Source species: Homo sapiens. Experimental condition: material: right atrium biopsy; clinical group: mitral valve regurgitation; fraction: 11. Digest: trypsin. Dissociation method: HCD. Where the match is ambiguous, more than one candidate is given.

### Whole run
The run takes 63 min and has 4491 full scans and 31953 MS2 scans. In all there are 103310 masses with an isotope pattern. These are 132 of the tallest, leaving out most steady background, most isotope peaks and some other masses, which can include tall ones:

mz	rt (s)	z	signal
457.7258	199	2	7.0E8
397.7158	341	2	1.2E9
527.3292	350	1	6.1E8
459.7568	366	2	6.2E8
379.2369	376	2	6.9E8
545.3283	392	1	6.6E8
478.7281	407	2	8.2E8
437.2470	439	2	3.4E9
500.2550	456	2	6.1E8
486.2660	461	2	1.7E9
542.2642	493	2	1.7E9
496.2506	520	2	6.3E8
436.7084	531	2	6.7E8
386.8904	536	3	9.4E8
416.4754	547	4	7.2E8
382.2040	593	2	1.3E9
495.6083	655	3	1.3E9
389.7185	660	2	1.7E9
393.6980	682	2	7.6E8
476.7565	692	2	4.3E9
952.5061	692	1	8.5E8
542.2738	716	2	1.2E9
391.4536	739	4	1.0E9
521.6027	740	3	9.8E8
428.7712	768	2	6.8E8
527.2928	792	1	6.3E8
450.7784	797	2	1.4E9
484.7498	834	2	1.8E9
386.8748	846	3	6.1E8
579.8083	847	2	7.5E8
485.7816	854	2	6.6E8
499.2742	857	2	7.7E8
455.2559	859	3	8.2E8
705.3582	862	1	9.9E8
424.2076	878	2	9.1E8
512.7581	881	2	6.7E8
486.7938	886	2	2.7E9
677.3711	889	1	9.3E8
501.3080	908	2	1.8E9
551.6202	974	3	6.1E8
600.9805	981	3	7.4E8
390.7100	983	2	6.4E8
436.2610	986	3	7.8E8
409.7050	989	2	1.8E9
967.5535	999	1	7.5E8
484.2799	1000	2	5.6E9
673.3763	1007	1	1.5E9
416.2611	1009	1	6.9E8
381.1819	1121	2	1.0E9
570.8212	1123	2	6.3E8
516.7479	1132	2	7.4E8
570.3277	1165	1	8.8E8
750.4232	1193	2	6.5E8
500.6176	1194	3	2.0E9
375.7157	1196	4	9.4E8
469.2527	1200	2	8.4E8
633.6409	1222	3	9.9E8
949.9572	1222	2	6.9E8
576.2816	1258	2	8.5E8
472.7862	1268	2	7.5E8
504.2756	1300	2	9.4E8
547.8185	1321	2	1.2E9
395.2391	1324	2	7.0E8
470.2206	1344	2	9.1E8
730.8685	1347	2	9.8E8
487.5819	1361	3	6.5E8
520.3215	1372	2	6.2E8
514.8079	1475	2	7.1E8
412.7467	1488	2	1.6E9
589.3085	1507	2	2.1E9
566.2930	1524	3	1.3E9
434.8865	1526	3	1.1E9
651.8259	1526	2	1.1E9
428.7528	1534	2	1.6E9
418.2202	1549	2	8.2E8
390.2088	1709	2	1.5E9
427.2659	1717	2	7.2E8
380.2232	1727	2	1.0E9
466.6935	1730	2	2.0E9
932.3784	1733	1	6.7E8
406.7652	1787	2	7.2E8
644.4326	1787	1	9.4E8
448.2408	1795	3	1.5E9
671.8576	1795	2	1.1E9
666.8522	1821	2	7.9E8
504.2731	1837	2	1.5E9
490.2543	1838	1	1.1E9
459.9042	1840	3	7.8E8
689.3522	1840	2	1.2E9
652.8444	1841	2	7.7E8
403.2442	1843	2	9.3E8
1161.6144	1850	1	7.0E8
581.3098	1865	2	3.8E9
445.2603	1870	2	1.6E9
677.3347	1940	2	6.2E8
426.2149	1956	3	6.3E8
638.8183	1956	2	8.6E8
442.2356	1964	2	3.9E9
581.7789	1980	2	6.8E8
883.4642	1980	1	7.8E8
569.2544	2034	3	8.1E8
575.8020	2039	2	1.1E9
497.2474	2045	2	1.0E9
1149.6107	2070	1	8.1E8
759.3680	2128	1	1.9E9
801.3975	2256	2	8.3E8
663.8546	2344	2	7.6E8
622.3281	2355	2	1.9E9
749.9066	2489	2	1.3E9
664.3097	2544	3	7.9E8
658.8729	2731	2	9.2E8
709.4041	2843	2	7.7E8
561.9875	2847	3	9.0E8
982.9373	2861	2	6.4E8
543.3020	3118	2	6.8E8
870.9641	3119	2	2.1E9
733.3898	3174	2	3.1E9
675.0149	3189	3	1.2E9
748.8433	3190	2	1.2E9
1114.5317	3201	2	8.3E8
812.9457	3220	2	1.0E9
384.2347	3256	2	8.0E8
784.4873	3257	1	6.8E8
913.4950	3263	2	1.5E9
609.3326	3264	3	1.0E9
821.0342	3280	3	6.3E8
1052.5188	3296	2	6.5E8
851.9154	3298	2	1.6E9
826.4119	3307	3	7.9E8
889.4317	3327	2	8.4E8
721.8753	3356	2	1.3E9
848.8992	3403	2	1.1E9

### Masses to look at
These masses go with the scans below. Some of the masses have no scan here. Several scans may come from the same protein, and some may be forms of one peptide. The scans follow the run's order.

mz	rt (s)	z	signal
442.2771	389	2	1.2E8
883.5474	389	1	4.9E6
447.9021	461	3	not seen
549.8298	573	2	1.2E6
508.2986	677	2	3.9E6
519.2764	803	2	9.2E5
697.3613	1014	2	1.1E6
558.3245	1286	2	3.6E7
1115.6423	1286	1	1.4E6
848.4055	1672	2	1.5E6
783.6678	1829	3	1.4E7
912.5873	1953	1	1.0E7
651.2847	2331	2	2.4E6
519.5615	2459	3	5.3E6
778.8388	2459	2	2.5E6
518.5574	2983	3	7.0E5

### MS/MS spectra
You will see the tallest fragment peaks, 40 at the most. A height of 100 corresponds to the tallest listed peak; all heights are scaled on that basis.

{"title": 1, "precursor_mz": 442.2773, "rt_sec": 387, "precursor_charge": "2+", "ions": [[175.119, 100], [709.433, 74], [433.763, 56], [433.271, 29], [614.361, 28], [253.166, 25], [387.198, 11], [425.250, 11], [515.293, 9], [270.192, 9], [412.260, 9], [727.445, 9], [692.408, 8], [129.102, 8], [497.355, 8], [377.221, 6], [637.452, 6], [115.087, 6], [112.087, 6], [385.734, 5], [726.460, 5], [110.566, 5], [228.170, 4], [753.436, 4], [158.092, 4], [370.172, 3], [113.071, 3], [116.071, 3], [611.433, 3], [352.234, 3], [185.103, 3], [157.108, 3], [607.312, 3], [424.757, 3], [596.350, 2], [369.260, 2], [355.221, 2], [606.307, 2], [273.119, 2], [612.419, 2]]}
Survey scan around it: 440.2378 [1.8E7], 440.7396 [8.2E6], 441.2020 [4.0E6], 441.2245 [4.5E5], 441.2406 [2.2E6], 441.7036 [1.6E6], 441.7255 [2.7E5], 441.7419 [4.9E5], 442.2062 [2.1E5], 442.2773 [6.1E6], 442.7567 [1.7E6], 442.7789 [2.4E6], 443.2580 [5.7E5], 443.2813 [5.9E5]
What each peak is: y1+ at 175.119; y3+ at 387.198; y4+ at 515.293; y5+ at 614.361; y6++ at 385.734; b2+ at 270.192; b3+ at 369.260; b4+ at 497.355; b6+ at 709.433; b6++ at 355.221; y1-H2O+ at 157.108; y1-NH3+ at 158.092; y2-NH3+ at 273.119; y3-NH3+ at 370.172; y5-H2O+ at 596.350; y6-NH3+ at 753.436; y6-NH3++ at 377.221; b2-NH3+ at 253.166; b3-NH3+ at 352.234; b6-NH3+ at 692.408; parent-H2O++ at 433.271; parent-NH3++ at 433.763; int. VK at 228.170; imm R-NH3 at 112.087
Potential peptides: {"IRVKPDR": "99%"}
Protein: Electron transfer flavoprotein subunit beta (ETFB, P38117)

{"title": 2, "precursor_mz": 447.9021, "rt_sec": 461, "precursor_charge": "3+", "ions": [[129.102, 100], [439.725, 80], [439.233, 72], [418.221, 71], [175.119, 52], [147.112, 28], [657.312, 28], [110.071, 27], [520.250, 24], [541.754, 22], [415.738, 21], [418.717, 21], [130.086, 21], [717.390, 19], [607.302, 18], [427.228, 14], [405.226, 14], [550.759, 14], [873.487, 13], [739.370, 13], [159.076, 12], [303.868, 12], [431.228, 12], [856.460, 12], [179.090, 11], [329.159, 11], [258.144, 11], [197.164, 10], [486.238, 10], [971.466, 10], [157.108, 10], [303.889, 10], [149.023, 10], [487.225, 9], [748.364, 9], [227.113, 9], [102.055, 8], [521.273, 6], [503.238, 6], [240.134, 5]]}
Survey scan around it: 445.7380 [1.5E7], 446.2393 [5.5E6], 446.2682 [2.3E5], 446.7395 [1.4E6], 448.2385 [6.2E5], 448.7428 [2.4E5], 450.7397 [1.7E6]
What each peak is: y1+ at 175.119; y3+ at 405.226; y4+ at 520.250; y5+ at 657.312; y5++ at 329.159; y8+ at 971.466; y8++ at 486.238; y9++ at 550.759; y10++ at 607.302; y1-H2O+ at 157.108; y9-H2O++ at 541.754; imm E at 102.055; imm H at 110.071
Potential peptides: {"KIEGEKHDMVR": "99%"}
Protein: Beta-catenin-like protein 1 (CTNNBL1, Q8WYA6)

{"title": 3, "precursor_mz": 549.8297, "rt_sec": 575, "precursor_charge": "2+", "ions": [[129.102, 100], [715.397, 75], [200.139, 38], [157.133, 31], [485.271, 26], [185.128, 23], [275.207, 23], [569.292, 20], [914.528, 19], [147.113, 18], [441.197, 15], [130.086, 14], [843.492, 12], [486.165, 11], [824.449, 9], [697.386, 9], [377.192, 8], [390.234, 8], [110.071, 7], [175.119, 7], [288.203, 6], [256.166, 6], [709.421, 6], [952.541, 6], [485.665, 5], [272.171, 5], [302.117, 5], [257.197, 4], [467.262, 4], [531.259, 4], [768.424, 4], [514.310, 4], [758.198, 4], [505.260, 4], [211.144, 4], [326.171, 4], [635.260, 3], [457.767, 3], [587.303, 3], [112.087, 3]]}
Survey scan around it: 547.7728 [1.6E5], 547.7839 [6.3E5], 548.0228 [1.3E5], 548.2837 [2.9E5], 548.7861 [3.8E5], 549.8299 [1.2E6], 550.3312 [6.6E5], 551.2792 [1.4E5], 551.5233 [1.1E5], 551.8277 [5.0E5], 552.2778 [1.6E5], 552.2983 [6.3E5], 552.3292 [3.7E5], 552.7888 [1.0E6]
What each peak is: y1+ at 147.113; y2+ at 275.207; y3+ at 390.234; y4+ at 505.260; y6+ at 715.397; y7+ at 843.492; y8+ at 914.528; y8++ at 457.767; y9++ at 514.310; b2+ at 185.128; b3+ at 256.166; b7+ at 709.421; b8+ at 824.449; b9+ at 952.541; y1-H2O+ at 129.102; y1-NH3+ at 130.086; y2-H2O+ at 257.197; y6-H2O+ at 697.386; a2+ at 157.133; int. AK at 200.139; int. PL at 211.144; int. PLD at 326.171; int. PLDD at 441.197; int. PLDDK at 569.292
Potential peptides: {"ALAKPLDDKK": "99%"}
Protein: MMS19 nucleotide excision repair protein homolog (MMS19, Q96T76)

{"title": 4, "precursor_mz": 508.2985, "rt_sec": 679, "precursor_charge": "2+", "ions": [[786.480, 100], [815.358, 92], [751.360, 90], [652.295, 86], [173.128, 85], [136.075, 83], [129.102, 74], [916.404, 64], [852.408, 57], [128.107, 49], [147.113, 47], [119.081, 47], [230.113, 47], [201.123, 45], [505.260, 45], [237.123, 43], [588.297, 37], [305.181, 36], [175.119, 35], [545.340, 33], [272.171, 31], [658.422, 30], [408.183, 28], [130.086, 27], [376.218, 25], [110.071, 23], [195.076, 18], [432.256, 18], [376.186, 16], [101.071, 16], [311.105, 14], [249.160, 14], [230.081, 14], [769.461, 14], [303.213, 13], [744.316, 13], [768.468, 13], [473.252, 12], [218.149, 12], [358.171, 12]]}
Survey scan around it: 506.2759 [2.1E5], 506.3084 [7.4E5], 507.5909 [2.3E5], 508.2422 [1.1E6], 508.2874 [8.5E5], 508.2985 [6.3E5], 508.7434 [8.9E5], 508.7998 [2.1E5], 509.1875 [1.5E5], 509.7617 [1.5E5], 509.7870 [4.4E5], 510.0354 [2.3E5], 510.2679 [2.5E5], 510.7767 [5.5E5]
What each peak is: y1+ at 147.113; y2+ at 303.213; y3+ at 432.256; y4+ at 545.340; y5+ at 658.422; y6+ at 786.480; b2+ at 230.113; b3+ at 358.171; y1-H2O+ at 129.102; y1-NH3+ at 130.086; y6-H2O+ at 768.468; y6-NH3+ at 769.461; imm Q at 101.071
Potential peptides: {"TQQLLERK": "99%"}
Protein: Large ribosomal subunit protein mL38 (MRPL38, Q96DV4)
Probably mixed in: VTYM(ox)EASAK, charge 2, m/z 508.24; its peaks: b2+ at 201.123; y2+ at 218.149; y3+ at 305.181; y4+ at 376.218; y5+ at 505.260; y6+ at 652.295; y7+ at 815.358; y8+ at 916.404

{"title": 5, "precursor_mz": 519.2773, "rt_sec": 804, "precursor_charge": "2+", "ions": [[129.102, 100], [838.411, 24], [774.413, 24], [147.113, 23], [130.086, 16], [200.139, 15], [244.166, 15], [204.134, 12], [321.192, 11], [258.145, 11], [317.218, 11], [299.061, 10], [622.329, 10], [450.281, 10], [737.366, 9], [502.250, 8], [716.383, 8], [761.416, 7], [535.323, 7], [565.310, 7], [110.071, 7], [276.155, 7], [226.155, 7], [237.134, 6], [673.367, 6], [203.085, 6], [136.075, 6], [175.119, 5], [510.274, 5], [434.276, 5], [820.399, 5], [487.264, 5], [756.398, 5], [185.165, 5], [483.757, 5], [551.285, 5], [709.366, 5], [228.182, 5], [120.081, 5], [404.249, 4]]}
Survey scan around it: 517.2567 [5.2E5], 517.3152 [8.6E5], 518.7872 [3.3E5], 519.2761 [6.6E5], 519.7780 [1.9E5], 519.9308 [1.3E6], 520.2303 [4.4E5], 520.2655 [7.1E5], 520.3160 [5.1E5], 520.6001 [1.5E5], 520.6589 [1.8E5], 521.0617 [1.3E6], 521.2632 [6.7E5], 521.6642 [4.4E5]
What each peak is: y1+ at 147.113; y4+ at 404.249; y5+ at 551.285; y6+ at 737.366; y7+ at 838.411; y8++ at 483.757; b2+ at 200.139; b4+ at 487.264; y1-H2O+ at 129.102; y1-NH3+ at 130.086; y6-CH4SO+ at 673.367; y7-CH4SO+ at 774.413; y7-H2O+ at 820.399; parent-H2O++ at 510.274; int. VGT at 258.145
Potential peptides: {"AKTWM(ox)VGTK": "99%"}
Protein: EH domain-containing protein 2 (EHD2, Q9NZN4)

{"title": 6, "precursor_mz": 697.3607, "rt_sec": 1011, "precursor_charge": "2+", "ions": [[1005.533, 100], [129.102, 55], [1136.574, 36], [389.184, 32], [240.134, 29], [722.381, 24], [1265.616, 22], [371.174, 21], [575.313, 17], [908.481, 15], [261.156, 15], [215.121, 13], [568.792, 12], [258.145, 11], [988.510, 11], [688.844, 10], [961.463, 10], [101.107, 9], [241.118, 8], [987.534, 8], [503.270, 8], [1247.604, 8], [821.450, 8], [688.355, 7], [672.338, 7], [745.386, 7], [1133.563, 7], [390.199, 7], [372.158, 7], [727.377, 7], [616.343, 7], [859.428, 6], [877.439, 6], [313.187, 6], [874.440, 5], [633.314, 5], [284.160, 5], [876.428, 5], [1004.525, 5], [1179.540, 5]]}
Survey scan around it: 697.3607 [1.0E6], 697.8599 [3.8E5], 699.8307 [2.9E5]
What each peak is: y2+ at 261.156; y3+ at 390.199; y5+ at 575.313; y6+ at 722.381; y7+ at 821.450; y8+ at 908.481; y9+ at 1005.533; y9++ at 503.270; y10+ at 1136.574; y10++ at 568.792; y11+ at 1265.616; y11++ at 633.314; b2+ at 258.145; b3+ at 389.184; b6+ at 672.338; b8+ at 876.428; b9+ at 1004.525; b10+ at 1133.563; b11+ at 1247.604; y1-H2O+ at 129.102; y9-NH3+ at 988.510; b2-H2O+ at 240.134; b2-NH3+ at 241.118; b3-H2O+ at 371.174; b3-NH3+ at 372.158; a1+ at 101.107; parent-H2O++ at 688.355; parent-NH3++ at 688.844; int. PSV at 284.160; int. PSVFGK at 616.343
Potential peptides: {"KEMPSVFGKENK": "99%"}
Protein: EH domain-containing protein 2 (EHD2, Q9NZN4) (or a close relative)

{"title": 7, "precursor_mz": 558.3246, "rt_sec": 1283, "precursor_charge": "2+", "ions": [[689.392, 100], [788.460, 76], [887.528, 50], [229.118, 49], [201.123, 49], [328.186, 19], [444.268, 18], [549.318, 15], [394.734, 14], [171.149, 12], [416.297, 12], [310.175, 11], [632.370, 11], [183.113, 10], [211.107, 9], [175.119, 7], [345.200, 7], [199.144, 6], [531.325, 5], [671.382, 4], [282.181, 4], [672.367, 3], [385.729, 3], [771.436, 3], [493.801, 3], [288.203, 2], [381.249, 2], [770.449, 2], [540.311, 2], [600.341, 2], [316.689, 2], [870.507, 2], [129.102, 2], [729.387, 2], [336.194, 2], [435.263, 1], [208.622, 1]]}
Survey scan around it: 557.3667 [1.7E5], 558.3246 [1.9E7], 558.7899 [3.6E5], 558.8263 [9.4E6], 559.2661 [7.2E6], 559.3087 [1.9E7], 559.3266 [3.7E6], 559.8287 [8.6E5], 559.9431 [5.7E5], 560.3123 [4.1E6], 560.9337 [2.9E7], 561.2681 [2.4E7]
What each peak is: y1+ at 175.119; y2+ at 288.203; y3+ at 416.297; y4+ at 531.325; y5+ at 632.370; y5++ at 316.689; y6+ at 689.392; y6++ at 345.200; y7+ at 788.460; y7++ at 394.734; y8+ at 887.528; y8++ at 444.268; y9++ at 493.801; b2+ at 229.118; b3+ at 328.186; y6-H2O+ at 671.382; y6-NH3+ at 672.367; y6-H2O++ at 336.194; y7-H2O+ at 770.449; y7-NH3+ at 771.436; y7-H2O++ at 385.729; y8-NH3+ at 870.507; y8-H2O++ at 435.263; b2-H2O+ at 211.107; b3-H2O+ at 310.175; a2+ at 201.123; parent-H2O++ at 549.318; int. VV-CO at 171.149; int. VV at 199.144
Potential peptides: {"EVVVGTDKLR": "99%"}
Protein: Gamma-sarcoglycan (SGCG, Q13326)

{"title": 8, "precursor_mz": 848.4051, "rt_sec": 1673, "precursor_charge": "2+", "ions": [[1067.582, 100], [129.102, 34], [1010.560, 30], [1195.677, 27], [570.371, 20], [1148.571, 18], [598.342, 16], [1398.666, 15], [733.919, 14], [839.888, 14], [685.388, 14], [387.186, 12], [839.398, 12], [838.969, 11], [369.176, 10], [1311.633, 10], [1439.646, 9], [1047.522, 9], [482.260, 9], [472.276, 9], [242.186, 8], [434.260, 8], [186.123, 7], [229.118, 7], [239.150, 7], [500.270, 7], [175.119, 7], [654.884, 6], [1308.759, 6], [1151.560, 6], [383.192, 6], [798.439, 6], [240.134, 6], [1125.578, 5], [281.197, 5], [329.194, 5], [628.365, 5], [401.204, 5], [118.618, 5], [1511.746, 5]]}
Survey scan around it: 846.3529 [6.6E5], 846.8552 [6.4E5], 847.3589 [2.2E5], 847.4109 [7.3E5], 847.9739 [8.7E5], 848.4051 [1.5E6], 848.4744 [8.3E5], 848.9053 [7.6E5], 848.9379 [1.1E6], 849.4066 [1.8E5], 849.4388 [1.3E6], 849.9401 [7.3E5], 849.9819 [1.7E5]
What each peak is: y4+ at 434.260; y10+ at 1151.560; y12+ at 1439.646; y1-H2O+ at 129.102; y2-H2O+ at 242.186; b2-H2O+ at 239.150; b2-NH3+ at 240.134; parent-H2O++ at 839.398; parent-NH3++ at 839.888
Potential peptides: {"QKC(cam)QDETQMISSLK": "60%"}
Protein: Epidermal growth factor receptor substrate 15-like 1 (EPS15L1, Q9UBC2), if the peptide is right
Probably mixed in: VEGTLKGPEVDLKGPR, charge 2, m/z 847.98; its peaks: y1+ at 175.119; b2+ at 229.118; y3+ at 329.194; b4+ at 387.186; b5+ at 500.270; y5+ at 570.371; b6+ at 628.365; b7+ at 685.388; y9+ at 1010.560; y10+ at 1067.582; b11+ at 1125.578; y11+ at 1195.677; y12+ at 1308.759

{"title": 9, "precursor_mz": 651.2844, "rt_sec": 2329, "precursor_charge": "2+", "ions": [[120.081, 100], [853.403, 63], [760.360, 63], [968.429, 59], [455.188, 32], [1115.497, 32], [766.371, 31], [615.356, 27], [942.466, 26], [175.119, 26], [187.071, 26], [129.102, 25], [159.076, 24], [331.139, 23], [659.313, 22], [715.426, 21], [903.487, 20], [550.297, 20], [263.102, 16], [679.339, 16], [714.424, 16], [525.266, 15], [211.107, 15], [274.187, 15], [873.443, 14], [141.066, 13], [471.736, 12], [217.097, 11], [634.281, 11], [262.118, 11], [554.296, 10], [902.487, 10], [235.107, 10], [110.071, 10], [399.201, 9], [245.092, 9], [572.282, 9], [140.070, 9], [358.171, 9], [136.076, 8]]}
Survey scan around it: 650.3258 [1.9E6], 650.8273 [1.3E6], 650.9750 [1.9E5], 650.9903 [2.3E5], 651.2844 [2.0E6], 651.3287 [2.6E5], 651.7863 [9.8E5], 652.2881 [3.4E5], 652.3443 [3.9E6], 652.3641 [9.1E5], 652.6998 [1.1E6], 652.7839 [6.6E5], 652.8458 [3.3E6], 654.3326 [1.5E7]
What each peak is: y1+ at 175.119; y2+ at 274.187; y4+ at 550.297; y5+ at 679.339; y6+ at 766.371; y7+ at 853.403; y8+ at 968.429; y9+ at 1115.497; b2+ at 187.071; a2+ at 159.076; int. FD-CO at 235.107; int. FD at 263.102; imm F at 120.081
Potential peptides: {"GEFDSSEFEVR": "99%"}
Protein: Sorting nexin-7 (SNX7, Q9UNH6)

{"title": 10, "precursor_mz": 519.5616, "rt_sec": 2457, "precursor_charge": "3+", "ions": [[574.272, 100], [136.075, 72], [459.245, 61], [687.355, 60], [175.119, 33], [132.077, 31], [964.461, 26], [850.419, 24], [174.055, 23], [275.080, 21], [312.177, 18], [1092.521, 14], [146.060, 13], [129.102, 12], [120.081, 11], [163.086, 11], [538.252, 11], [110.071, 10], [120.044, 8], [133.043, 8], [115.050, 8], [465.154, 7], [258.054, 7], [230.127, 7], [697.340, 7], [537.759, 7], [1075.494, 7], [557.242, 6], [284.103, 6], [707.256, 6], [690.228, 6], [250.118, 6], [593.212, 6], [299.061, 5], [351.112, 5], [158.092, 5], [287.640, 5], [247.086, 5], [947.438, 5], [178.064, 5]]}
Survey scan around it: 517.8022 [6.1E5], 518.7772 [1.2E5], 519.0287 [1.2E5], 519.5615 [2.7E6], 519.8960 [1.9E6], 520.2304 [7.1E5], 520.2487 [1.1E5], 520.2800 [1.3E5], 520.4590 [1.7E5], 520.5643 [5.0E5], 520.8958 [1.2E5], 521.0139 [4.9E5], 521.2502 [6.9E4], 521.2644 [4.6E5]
What each peak is: y1+ at 175.119; y2+ at 312.177; y3+ at 459.245; y3++ at 230.127; y4+ at 574.272; y4++ at 287.640; y5+ at 687.355; y6+ at 850.419; y7+ at 964.461; y8+ at 1092.521; b2+ at 275.080; b3+ at 465.154; b4+ at 593.212; b5+ at 707.256; y1-NH3+ at 158.092; y4-NH3+ at 557.242; y7-NH3+ at 947.438; y8-NH3+ at 1075.494; y8-H2O++ at 537.759; y8-NH3++ at 538.252; b2-NH3+ at 258.054; b5-NH3+ at 690.228; a2+ at 247.086; int. C(cam)W(kyn) at 351.112; imm H at 110.071; imm F at 120.081; imm C(cam) at 133.043; imm Y at 136.075
Potential peptides: {"NC(cam)W(kyn)QNYLDFHR": "90%"}
Protein: Cytochrome c oxidase subunit 6B1 (COX6B1, P14854)

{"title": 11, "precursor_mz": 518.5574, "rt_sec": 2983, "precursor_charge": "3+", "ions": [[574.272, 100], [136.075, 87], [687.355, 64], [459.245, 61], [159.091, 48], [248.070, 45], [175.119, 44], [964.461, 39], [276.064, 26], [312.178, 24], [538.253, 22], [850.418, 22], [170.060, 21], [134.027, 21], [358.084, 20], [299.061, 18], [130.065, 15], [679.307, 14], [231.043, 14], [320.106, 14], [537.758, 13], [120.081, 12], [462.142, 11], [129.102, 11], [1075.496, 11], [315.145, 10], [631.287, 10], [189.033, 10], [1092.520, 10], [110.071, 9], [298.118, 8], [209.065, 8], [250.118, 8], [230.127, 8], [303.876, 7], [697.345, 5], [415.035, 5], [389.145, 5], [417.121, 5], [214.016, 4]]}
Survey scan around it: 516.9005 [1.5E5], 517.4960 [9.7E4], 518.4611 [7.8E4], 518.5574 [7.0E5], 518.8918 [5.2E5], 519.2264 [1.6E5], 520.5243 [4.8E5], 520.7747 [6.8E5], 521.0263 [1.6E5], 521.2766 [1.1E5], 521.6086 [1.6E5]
Against scan 10, this peptide measures about 3.01 Da lighter. The peaks in common include scan 10's y2+, y3+, y3++, y4+, y5+, y6+, y7+ and y8+. Shifted by that mass: that scan's b3+ to 462.142.
What each peak is: y1+ at 175.119; y2+ at 312.178; y3+ at 459.245; y3++ at 230.127; y4+ at 574.272; y5+ at 687.355; y6+ at 850.418; y7+ at 964.461; y8+ at 1092.520; b2+ at 276.064; b3+ at 462.142; y8-NH3+ at 1075.496; y8-H2O++ at 537.758; y8-NH3++ at 538.253; y9-NH3++ at 631.287; a2+ at 248.070; int. WQ at 315.145; imm H at 110.071; imm F at 120.081; imm Y at 136.075; imm W at 159.091
Potential peptides: {"N(deam)C(cam)WQNYLDFHR": "99%"}
Protein: Cytochrome c oxidase subunit 6B1 (COX6B1, P14854)

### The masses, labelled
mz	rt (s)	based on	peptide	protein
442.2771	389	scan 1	IRVKPDR	ETFB
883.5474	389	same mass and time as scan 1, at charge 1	IRVKPDR	ETFB
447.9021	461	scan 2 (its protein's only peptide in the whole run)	KIEGEKHDMVR	CTNNBL1 (rests on one peptide)
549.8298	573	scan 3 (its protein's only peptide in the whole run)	ALAKPLDDKK	MMS19 (rests on one peptide)
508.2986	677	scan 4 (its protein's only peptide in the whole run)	TQQLLERK	MRPL38 (rests on one peptide)
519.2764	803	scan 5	AKTWM(ox)VGTK	EHD2
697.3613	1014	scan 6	KEMPSVFGKENK	EHD2 (or a close relative)
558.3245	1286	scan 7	EVVVGTDKLR	SGCG
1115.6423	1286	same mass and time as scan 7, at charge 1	EVVVGTDKLR	SGCG
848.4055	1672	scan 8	QKC(cam)QDETQMISSLK (uncertain)	EPS15L1, if the peptide is right
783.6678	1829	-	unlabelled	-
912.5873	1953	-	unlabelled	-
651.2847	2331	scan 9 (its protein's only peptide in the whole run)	GEFDSSEFEVR	SNX7 (rests on one peptide)
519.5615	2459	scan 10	NC(cam)W(kyn)QNYLDFHR	COX6B1
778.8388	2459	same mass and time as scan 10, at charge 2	NC(cam)W(kyn)QNYLDFHR	COX6B1
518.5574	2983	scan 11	N(deam)C(cam)WQNYLDFHR	COX6B1

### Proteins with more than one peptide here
- Scans 5 and 6: 2 peptides of EH domain-containing protein 2 (EHD2, Q9NZN4). These scans cover residues 316-327 and 472-480 of its 543 residues. 1 of the peptides could also come from a close relative.